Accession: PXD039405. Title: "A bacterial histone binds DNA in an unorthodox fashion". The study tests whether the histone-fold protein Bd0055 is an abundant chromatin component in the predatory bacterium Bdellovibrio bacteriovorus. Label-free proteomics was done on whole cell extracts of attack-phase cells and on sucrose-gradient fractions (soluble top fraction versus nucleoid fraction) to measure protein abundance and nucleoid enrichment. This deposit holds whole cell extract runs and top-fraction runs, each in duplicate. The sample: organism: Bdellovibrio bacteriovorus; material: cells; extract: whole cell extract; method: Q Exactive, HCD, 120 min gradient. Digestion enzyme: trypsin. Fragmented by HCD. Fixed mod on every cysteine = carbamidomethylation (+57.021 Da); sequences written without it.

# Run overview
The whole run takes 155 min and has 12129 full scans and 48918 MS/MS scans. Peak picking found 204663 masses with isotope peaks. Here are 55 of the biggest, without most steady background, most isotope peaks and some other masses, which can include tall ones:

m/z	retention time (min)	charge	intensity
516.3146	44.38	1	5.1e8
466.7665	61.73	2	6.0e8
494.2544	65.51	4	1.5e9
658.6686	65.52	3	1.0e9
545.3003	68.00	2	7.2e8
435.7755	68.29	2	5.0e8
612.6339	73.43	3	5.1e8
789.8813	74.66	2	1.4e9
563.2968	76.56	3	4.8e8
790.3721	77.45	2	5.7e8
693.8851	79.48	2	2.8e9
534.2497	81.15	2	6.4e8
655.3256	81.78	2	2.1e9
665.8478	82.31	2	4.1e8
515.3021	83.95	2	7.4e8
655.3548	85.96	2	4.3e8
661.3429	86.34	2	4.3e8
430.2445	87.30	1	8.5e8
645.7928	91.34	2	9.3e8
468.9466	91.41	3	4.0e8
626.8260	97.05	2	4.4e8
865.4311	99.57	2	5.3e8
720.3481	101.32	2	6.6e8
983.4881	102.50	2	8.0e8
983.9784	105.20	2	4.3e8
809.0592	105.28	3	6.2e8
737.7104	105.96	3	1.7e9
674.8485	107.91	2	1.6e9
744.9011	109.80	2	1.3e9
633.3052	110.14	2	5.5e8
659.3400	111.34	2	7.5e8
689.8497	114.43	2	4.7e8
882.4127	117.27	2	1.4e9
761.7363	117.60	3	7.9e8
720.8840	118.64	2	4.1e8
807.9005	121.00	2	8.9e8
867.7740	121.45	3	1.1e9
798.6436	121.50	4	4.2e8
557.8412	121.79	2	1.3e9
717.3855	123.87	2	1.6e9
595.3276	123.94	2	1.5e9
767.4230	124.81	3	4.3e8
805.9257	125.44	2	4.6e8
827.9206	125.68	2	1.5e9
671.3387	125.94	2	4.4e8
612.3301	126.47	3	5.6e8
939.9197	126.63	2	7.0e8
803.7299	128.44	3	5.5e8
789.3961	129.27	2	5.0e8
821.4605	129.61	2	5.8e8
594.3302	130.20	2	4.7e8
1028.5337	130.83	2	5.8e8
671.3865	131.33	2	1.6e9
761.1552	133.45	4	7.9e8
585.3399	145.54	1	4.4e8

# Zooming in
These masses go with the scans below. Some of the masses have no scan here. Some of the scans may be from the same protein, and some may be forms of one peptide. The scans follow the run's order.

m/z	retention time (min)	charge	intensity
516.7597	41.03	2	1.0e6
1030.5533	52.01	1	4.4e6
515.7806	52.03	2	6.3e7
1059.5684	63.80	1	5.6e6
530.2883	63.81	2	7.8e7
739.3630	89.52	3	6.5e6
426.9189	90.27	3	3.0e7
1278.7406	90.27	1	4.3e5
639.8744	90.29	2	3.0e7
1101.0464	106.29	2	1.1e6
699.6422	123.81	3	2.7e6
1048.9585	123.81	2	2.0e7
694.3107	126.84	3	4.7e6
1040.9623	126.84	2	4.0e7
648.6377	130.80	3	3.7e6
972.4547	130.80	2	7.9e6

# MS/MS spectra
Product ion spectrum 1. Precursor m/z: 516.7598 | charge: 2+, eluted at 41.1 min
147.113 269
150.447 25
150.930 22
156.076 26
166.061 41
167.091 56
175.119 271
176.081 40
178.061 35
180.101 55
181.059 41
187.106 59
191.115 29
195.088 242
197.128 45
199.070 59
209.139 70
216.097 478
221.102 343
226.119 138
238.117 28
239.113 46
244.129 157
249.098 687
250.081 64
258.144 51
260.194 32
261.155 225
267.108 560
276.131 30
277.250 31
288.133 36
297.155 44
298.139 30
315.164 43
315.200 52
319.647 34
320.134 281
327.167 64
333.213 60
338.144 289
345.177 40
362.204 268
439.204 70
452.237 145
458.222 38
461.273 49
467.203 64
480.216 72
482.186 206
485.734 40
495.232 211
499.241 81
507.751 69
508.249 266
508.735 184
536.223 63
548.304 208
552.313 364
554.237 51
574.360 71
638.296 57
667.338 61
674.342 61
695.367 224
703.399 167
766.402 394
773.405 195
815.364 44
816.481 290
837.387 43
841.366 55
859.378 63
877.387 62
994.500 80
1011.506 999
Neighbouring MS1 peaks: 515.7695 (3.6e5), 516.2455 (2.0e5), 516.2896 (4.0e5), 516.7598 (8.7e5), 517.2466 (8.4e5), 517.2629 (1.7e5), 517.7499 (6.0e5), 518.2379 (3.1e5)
Ions assigned:
  147.11 y1
  261.16 y2
  362.20 y3
  461.27 y4
  548.30 y5
  695.37 y6
  766.40 y7
  452.24 y8++
  267.11 b2
  338.14 b3
  244.13 y2-NH3
  345.18 y3-NH3
  249.10 b2-H2O
  320.13 b3-H2O
  467.20 b4-H2O
  554.24 b5-H2O
  239.11 a2
  507.75 p-H2O++
  508.25 p-NH3++
  187.11 internal-SV
  216.10 internal-TN
  297.16 internal-VTN-H2O
  315.16 internal-VTN
Proposed sequence: EHAFSVTNK [0.99]

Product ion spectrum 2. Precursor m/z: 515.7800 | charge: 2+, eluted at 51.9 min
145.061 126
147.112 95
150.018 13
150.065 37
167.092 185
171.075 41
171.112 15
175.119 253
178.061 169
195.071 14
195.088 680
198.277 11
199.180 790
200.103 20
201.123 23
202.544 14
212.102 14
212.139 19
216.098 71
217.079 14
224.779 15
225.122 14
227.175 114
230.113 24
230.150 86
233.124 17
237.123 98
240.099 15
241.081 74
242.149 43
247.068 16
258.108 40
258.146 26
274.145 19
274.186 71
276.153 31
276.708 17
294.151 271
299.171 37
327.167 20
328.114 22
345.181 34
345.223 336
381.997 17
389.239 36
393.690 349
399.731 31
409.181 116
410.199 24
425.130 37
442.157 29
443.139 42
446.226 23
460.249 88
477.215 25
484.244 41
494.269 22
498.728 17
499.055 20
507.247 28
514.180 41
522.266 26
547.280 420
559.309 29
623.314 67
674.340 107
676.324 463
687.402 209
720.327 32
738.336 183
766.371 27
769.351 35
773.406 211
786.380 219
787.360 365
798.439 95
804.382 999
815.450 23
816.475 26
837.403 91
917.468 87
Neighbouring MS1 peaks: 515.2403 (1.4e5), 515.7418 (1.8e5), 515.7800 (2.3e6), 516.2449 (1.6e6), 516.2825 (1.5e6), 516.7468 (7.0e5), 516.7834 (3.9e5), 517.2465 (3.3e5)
Ions assigned:
  175.12 y1
  274.19 y2
  345.22 y3
  460.25 y4
  547.28 y5
  274.15 y5++
  676.32 y6
  804.38 y7
  917.47 y8
  227.18 b2
  786.38 y7-H2O
  787.36 y7-NH3
  393.69 y7-H2O++
  199.18 a2
  171.11 internal-AV
  230.11 internal-QE-CO
  240.10 internal-QE-H2O
  242.15 internal-IQ
  258.11 internal-QE
Proposed sequence: LIQESDAVR [0.99]

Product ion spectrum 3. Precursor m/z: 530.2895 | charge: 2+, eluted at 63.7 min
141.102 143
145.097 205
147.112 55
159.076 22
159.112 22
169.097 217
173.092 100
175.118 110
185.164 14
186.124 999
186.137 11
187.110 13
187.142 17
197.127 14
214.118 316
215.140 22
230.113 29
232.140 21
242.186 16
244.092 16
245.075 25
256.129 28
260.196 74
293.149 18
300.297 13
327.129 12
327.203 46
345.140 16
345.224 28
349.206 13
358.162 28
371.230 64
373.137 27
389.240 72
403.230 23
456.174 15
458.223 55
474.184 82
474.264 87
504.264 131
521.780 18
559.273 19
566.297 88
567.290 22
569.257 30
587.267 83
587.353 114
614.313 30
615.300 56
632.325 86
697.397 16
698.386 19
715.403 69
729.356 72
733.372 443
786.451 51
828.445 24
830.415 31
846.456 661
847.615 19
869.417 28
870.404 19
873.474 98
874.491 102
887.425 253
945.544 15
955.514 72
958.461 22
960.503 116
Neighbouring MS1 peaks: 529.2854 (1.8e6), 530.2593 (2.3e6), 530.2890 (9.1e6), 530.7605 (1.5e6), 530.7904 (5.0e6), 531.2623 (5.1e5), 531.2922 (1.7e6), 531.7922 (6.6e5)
Ions assigned:
  147.11 y1
  260.20 y2
  389.24 y3
  504.26 y4
  632.33 y5
  733.37 y6
  846.46 y7
  214.12 b2
  327.20 b3
  242.19 y2-H2O
  371.23 y3-H2O
  614.31 y5-H2O
  615.30 y5-NH3
  828.45 y7-H2O
  186.12 a2
  521.78 p-NH3++
  197.13 internal-IT-H2O
  215.14 internal-IT
  230.11 internal-TQ
  244.09 internal-QD
  245.08 internal-DE
  327.13 internal-TQD-H2O
  345.14 internal-TQD
  358.16 internal-DEL
  373.14 internal-QDE
  458.22 internal-ITQD
  474.18 internal-TQDE
Proposed sequence: NVITQDELK [0.99]

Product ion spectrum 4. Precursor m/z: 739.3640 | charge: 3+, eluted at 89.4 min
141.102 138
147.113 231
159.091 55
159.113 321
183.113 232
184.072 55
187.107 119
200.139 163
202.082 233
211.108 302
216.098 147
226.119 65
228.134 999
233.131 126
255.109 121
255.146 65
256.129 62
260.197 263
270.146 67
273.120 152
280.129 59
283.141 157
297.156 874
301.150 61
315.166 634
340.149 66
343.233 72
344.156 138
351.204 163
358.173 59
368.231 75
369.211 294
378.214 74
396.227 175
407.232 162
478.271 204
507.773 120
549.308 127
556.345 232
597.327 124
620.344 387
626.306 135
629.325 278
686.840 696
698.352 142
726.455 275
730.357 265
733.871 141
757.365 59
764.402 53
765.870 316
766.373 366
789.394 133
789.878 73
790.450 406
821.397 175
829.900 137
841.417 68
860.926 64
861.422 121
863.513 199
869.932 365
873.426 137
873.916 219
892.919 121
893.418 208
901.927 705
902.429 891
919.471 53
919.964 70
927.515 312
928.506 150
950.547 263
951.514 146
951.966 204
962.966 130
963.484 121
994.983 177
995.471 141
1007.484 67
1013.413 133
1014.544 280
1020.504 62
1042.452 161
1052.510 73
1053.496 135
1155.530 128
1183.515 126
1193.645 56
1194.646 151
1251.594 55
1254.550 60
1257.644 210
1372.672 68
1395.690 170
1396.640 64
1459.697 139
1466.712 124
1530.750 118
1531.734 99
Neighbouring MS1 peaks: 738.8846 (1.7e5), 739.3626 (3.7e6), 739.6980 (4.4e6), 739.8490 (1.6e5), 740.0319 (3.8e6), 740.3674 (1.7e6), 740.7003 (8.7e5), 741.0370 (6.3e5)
Ions assigned:
  147.11 y1
  260.20 y2
  407.23 y3
  478.27 y4
  549.31 y5
  620.34 y6
  790.45 y8
  927.52 y9
  1014.54 y10
  507.77 y10++
  1257.64 y12
  629.33 y12++
  1372.67 y13
  686.84 y13++
  1459.70 y14
  730.36 y14++
  1530.75 y15
  765.87 y15++
  829.90 y16++
  873.43 y17++
  901.93 y18++
  994.98 y20++
  228.13 b2
  315.17 b3
  343.23 y3-CH4SO
  556.35 y6-CH4SO
  726.46 y8-CH4SO
  863.51 y9-CH4SO
  950.55 y10-CH4SO
  1193.65 y12-CH4SO
  597.33 y12-CH4SO++
  698.35 y14-CH4SO++
  733.87 y15-CH4SO++
  757.37 y15-NH3++
  821.40 y16-NH3++
  841.42 y17-CH4SO++
  869.93 y18-CH4SO++
  892.92 y18-H2O++
  893.42 y18-NH3++
  211.11 b2-NH3
  297.16 b3-H2O
  396.23 b4-H2O
  789.88 b16-H2O++
  200.14 a2
  159.11 internal-SV-CO
  184.07 internal-NS-H2O
  187.11 internal-SV
  202.08 internal-NS
  216.10 internal-SQ
  255.11 internal-GSQ-H2O
  273.12 internal-GSQ
  283.14 internal-NSV-H2O
  301.15 internal-NSV
  344.16 internal-GSQA
  358.17 internal-NSVG
  159.09 imm. W
  766.37 y15++ isotope
  902.43 y18++ isotope
Proposed sequence: INSVGSQASDGWSHGIAAAM(ox)LK [0.99]

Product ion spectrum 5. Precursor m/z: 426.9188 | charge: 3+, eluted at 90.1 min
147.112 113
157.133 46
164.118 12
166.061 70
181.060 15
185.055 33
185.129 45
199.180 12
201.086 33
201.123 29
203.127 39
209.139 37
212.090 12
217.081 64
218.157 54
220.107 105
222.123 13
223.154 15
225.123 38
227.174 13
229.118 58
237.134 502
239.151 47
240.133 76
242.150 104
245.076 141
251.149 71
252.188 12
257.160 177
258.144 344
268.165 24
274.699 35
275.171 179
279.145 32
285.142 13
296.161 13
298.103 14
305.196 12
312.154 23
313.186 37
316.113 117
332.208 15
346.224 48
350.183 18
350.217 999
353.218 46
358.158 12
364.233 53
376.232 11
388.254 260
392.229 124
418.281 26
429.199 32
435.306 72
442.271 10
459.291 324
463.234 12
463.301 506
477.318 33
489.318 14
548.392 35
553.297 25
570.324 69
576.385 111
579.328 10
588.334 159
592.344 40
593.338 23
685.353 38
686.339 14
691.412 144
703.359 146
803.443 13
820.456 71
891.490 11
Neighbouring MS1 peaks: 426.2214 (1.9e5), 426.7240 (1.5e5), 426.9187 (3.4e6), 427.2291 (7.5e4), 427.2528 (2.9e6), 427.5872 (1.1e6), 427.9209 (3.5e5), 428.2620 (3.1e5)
Ions assigned:
  147.11 y1
  275.17 y2
  388.25 y3
  459.29 y4
  588.33 y5
  703.36 y6
  237.13 b2
  350.22 b3
  463.30 b4
  576.39 b5
  691.41 b6
  820.46 b7
  891.49 b8
  257.16 y2-H2O
  258.14 y2-NH3
  570.32 y5-H2O
  685.35 y6-H2O
  686.34 y6-NH3
  332.21 b3-H2O
  209.14 a2
  435.31 a4
  548.39 a5
  157.13 internal-AL-CO
  185.13 internal-AL
  199.18 internal-LL-CO
  201.09 internal-EA
  201.12 internal-LD-CO
  217.08 internal-DE-CO
  223.15 internal-HL-CO
  227.17 internal-LL
  229.12 internal-LD
  242.15 internal-LQ
  245.08 internal-DE
  251.15 internal-HL
  298.10 internal-DEA-H2O
  313.19 internal-ALQ
  316.11 internal-DEA
  358.16 internal-LDE
  364.23 internal-HLL
  429.20 internal-LDEA
  477.32 internal-HLLL
Proposed sequence: VHLLLDEALQK [0.99]

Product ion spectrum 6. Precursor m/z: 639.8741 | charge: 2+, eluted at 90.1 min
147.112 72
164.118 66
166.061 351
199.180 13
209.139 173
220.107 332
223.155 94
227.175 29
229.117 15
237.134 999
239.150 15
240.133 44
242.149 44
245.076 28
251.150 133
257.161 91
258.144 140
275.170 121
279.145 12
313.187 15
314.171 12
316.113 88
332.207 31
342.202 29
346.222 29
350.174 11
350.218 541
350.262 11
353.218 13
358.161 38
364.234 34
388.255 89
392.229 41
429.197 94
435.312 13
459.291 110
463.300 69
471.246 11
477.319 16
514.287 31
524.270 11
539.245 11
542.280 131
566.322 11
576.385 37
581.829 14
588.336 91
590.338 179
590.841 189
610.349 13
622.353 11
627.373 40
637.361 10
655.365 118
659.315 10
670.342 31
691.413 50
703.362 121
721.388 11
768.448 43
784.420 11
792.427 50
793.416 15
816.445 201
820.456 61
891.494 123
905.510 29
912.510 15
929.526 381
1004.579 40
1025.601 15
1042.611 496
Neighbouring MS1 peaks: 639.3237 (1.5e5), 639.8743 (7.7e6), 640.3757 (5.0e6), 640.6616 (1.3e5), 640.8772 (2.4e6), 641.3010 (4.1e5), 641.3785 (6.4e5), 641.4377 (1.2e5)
The same neutral mass as scan 5, in a different charge state and at about the same time. Shared peaks include that scan's b7, b8, y1, y2, y3, y4, y5 and y6.
Ions assigned:
  147.11 y1
  275.17 y2
  388.26 y3
  459.29 y4
  588.34 y5
  703.36 y6
  816.45 y7
  929.53 y8
  1042.61 y9
  590.34 y10++
  237.13 b2
  350.22 b3
  463.30 b4
  576.39 b5
  691.41 b6
  820.46 b7
  891.49 b8
  1004.58 b9
  257.16 y2-H2O
  258.14 y2-NH3
  912.51 y8-NH3
  581.83 y10-NH3++
  332.21 b3-H2O
  209.14 a2
  199.18 internal-LL-CO
  223.16 internal-HL-CO
  227.18 internal-LL
  229.12 internal-LD
  242.15 internal-LQ
  245.08 internal-DE
  251.15 internal-HL
  313.19 internal-ALQ
  314.17 internal-EAL
  316.11 internal-DEA
  342.20 internal-LLD
  358.16 internal-LDE
  364.23 internal-HLL
  429.20 internal-LDEA
  471.25 internal-LLDE
  477.32 internal-HLLL
  590.84 y10++ isotope
Proposed sequence: VHLLLDEALQK [0.99]

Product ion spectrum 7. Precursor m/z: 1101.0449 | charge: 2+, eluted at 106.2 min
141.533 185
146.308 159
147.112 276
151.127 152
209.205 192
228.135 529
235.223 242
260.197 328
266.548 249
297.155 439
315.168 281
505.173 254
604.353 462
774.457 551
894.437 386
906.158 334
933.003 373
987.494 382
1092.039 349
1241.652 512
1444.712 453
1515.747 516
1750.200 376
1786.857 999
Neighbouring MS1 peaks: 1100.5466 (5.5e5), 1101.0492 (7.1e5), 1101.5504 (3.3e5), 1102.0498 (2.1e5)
Ions assigned:
  147.11 y1
  260.20 y2
  604.35 y6
  774.46 y8
  1241.65 y12
  1786.86 y18
  228.14 b2
  315.17 b3
  297.16 b3-H2O
  1092.04 p-NH3++
Proposed sequence: INSVGSQASDGWSHGIAAAMLK isolated at M+1 [0.90]

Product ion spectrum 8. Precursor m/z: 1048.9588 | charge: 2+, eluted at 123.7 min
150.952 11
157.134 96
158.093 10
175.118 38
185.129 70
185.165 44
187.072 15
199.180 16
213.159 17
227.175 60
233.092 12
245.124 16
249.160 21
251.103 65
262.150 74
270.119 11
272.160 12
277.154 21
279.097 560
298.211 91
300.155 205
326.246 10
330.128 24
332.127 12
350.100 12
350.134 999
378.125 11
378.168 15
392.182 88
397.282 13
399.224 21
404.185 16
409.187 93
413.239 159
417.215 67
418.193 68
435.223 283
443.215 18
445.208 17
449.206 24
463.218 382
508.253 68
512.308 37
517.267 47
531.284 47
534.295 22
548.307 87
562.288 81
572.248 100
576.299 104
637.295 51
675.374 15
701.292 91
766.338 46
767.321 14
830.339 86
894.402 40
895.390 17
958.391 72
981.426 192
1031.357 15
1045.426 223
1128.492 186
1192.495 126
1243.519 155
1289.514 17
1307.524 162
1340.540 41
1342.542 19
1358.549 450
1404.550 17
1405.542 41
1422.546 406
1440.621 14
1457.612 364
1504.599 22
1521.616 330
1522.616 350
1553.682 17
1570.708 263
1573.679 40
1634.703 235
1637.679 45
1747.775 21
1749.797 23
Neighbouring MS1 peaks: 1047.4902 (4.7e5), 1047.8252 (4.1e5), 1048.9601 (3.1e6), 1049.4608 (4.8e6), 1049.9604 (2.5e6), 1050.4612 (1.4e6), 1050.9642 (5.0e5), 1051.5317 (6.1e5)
Ions assigned:
  175.12 y1
  262.15 y2
  409.19 y3
  572.25 y4
  701.29 y5
  830.34 y6
  958.39 y7
  1045.43 y8
  1192.50 y9
  1307.52 y10
  1422.55 y11
  1521.62 y12
  1634.70 y13
  1747.78 y14
  279.10 b2
  350.13 b3
  463.22 b4
  576.30 b5
  675.37 b6
  158.09 y1-NH3
  245.12 y2-NH3
  508.25 y4-CH4SO
  637.30 y5-CH4SO
  766.34 y6-CH4SO
  981.43 y8-CH4SO
  1128.49 y9-CH4SO
  1243.52 y10-CH4SO
  1289.51 y10-H2O
  1358.55 y11-CH4SO
  1404.55 y11-H2O
  1457.61 y12-CH4SO
  1504.60 y12-NH3
  1570.71 y13-CH4SO
  332.13 b3-H2O
  445.21 b4-H2O
  251.10 a2
  435.22 a4
  548.31 a5
  157.13 internal-AI-CO
  185.13 internal-AI
  185.17 internal-LV-CO
  187.07 internal-DA
  199.18 internal-IL-CO
  213.16 internal-LV
  227.18 internal-IL
  298.21 internal-AIL
  300.16 internal-DAI
  326.25 internal-ILV
  330.13 internal-VDD
  397.28 internal-AILV
  413.24 internal-DAIL
  443.22 internal-LVDD
  1522.62 y12 isotope
Proposed sequence: YDAILVDDFSQEEYM(ox)SR [0.99]

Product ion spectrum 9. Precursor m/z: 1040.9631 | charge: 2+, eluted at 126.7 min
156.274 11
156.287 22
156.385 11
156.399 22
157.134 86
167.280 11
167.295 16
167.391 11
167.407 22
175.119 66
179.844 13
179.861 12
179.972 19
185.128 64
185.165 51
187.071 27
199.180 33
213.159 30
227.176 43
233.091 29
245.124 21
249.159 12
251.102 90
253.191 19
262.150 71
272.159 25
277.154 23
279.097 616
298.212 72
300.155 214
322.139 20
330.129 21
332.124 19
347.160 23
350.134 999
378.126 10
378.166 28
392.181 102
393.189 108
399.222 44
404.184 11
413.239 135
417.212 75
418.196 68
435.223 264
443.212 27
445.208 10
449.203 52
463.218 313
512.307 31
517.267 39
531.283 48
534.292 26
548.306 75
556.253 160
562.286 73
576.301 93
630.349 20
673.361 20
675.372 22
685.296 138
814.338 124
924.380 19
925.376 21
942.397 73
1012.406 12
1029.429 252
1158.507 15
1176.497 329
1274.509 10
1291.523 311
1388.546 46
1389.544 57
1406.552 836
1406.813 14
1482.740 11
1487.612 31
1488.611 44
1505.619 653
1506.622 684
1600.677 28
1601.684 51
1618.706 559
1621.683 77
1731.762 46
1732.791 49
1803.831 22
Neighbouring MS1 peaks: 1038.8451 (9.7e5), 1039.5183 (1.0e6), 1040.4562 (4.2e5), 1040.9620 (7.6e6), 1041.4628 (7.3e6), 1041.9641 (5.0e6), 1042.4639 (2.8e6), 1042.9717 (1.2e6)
Compared with scan 8, the neutral mass is about 15.99 Da lighter. Shared peaks include that scan's b2, b3, b4, b5, b6, y1 and y2. Moved by the same mass: that scan's y3 to 393.19, y4 to 556.25, y5 to 685.30, y6 to 814.34, y7 to 942.40.
Ions assigned:
  175.12 y1
  262.15 y2
  393.19 y3
  556.25 y4
  685.30 y5
  814.34 y6
  942.40 y7
  1029.43 y8
  1176.50 y9
  1291.52 y10
  1406.55 y11
  1505.62 y12
  1618.71 y13
  279.10 b2
  350.13 b3
  463.22 b4
  576.30 b5
  675.37 b6
  245.12 y2-NH3
  924.38 y7-H2O
  925.38 y7-NH3
  1012.41 y8-NH3
  1388.55 y11-H2O
  1487.61 y12-H2O
  1600.68 y13-H2O
  1601.68 y13-NH3
  332.12 b3-H2O
  445.21 b4-H2O
  251.10 a2
  322.14 a3
  435.22 a4
  548.31 a5
  157.13 internal-AI-CO
  185.13 internal-AI
  185.17 internal-LV-CO
  187.07 internal-DA
  199.18 internal-IL-CO
  213.16 internal-LV
  227.18 internal-IL
  298.21 internal-AIL
  300.16 internal-DAI
  330.13 internal-VDD
  378.13 internal-DDF
  413.24 internal-DAIL
  443.21 internal-LVDD
  1389.54 y11-H2O isotope
  1488.61 y12-H2O isotope
  1506.62 y12 isotope
Proposed sequence: YDAILVDDFSQEEYMSR [0.99]

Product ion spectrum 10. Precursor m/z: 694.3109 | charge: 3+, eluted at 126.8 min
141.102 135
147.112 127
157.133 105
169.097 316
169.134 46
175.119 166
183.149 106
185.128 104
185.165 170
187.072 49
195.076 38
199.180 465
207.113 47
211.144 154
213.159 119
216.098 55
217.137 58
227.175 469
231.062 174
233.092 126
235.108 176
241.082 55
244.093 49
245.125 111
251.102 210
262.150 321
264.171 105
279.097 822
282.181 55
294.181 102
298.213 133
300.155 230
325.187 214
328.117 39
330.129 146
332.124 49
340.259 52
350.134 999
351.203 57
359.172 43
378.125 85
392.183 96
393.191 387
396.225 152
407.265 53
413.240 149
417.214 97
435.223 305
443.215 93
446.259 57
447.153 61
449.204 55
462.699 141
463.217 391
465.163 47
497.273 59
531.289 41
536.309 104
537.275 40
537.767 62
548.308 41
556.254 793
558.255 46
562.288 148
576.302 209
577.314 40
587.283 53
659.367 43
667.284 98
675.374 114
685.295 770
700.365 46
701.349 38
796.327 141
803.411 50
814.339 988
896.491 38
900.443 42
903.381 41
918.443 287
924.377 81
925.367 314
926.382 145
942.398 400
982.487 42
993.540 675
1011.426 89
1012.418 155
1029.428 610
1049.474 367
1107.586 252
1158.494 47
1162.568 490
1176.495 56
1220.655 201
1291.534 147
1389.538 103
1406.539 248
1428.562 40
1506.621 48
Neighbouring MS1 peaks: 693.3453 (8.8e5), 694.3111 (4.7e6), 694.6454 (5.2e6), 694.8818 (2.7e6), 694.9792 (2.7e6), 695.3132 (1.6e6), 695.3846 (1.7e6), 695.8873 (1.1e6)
Same neutral mass as scan 9, in a different charge state and at about the same time. Shared peaks include that scan's y4, y5, y6, y7, y8, y9, y10 and y11.
Ions assigned:
  175.12 y1
  262.15 y2
  393.19 y3
  556.25 y4
  685.30 y5
  814.34 y6
  942.40 y7
  1029.43 y8
  1176.50 y9
  1291.53 y10
  1406.54 y11
  279.10 b2
  350.13 b3
  463.22 b4
  576.30 b5
  675.37 b6
  245.13 y2-NH3
  667.28 y5-H2O
  796.33 y6-H2O
  925.37 y7-NH3
  462.70 y7-H2O++
  1011.43 y8-H2O
  1158.49 y9-H2O
  332.12 b3-H2O
  251.10 a2
  435.22 a4
  548.31 a5
  157.13 internal-AI-CO
  185.13 internal-AI
  185.17 internal-LV-CO
  187.07 internal-DA
  207.11 internal-FS-CO
  213.16 internal-LV
  216.10 internal-SQ
  231.06 internal-DD
  235.11 internal-FS
  298.21 internal-AIL
  300.16 internal-DAI
  330.13 internal-VDD
  413.24 internal-DAIL
  443.22 internal-LVDD
  465.16 internal-DDFS
Proposed sequence: YDAILVDDFSQEEYMSR [0.99]
Likely interfering peptide: ILLMDDEIDALK [z=2] - y1 147.11, b2 227.18, b3 340.26, y4 446.26, b6 701.35, y7 803.41, y8 918.44, y9 1049.47, y10 1162.57

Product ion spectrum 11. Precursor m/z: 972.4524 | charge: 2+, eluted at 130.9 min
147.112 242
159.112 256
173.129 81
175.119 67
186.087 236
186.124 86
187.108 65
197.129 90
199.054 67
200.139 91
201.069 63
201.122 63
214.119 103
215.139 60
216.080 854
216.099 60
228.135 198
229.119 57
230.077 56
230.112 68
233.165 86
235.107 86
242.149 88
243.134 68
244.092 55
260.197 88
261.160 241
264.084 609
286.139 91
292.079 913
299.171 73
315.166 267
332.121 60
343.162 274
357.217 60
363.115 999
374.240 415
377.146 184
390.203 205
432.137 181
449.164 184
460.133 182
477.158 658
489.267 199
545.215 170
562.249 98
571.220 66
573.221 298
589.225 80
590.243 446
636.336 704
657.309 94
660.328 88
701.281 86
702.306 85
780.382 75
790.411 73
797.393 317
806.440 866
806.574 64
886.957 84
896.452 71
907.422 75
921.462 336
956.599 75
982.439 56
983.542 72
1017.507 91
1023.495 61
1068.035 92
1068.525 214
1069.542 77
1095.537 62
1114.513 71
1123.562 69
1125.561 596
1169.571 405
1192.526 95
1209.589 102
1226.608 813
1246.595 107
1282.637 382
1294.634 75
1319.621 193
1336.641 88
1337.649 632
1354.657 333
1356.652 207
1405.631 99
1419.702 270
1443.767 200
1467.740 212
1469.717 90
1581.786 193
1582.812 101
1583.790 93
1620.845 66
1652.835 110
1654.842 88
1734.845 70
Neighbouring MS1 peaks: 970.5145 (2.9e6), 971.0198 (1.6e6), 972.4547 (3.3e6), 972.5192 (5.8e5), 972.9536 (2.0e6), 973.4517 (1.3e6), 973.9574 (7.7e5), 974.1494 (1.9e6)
Ions assigned:
  147.11 y1
  260.20 y2
  374.24 y3
  489.27 y4
  636.34 y5
  806.44 y7
  921.46 y8
  1068.53 y9
  1125.56 y10
  1226.61 y11
  1354.66 y12
  1467.74 y13
  1581.79 y14
  1652.84 y15
  292.08 b2
  363.12 b3
  477.16 b4
  590.24 b5
  357.22 y3-NH3
  1209.59 y11-NH3
  1336.64 y12-H2O
  1337.65 y12-NH3
  460.13 b4-NH3
  573.22 b5-NH3
  701.28 b6-NH3
  264.08 a2
  449.16 a4
  562.25 a5
  186.09 internal-AN
  200.14 internal-NI-CO
  228.14 internal-NI
  230.08 internal-DN
  230.11 internal-QT
  233.17 internal-IF-CO
  242.15 internal-IQ
  261.16 internal-IF
  286.14 internal-DGI
  299.17 internal-ANI
  343.16 internal-DNL
  377.15 internal-FDN
Proposed sequence: CMANIQTGFDGIFDNLK [0.99]

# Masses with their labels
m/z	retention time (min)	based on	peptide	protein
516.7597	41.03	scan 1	EHAFSVTNK	Acyl-coenzyme A dehydrogenase (Q6ML47)
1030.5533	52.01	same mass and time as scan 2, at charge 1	LIQESDAVR	Acyl-coenzyme A dehydrogenase (Q6ML47)
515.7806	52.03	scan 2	LIQESDAVR	Acyl-coenzyme A dehydrogenase (Q6ML47)
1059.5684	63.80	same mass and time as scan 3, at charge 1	NVITQDELK	Acyl-coenzyme A dehydrogenase (Q6ML47)
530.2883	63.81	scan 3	NVITQDELK	Acyl-coenzyme A dehydrogenase (Q6ML47)
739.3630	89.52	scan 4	INSVGSQASDGWSHGIAAAM(ox)LK	Acyl-coenzyme A dehydrogenase (Q6ML47)
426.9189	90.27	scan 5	VHLLLDEALQK	Acyl-coenzyme A dehydrogenase (Q6ML47)
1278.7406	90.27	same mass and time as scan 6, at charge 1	VHLLLDEALQK	Acyl-coenzyme A dehydrogenase (Q6ML47)
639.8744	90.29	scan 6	VHLLLDEALQK	Acyl-coenzyme A dehydrogenase (Q6ML47)
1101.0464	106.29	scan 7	INSVGSQASDGWSHGIAAAMLK isolated at M+1	Acyl-coenzyme A dehydrogenase (Q6ML47)
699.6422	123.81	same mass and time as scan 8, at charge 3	YDAILVDDFSQEEYM(ox)SR	Acyl-coenzyme A dehydrogenase (Q6ML47)
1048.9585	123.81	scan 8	YDAILVDDFSQEEYM(ox)SR	Acyl-coenzyme A dehydrogenase (Q6ML47)
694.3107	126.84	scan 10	YDAILVDDFSQEEYMSR	Acyl-coenzyme A dehydrogenase (Q6ML47)
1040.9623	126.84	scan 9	YDAILVDDFSQEEYMSR	Acyl-coenzyme A dehydrogenase (Q6ML47)
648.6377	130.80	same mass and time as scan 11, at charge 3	CMANIQTGFDGIFDNLK	Acyl-coenzyme A dehydrogenase (Q6ML47)
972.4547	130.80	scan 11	CMANIQTGFDGIFDNLK	Acyl-coenzyme A dehydrogenase (Q6ML47)

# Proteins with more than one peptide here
- Scans 1, 2, 3, 4, 5, 6, 7, 8, 9, 10 and 11: 7 peptides of Acyl-coenzyme A dehydrogenase (Bd2174, Q6ML47). These scans cover residues 658-674, 692-713, 739-747 and 769-814 of its 816 residues.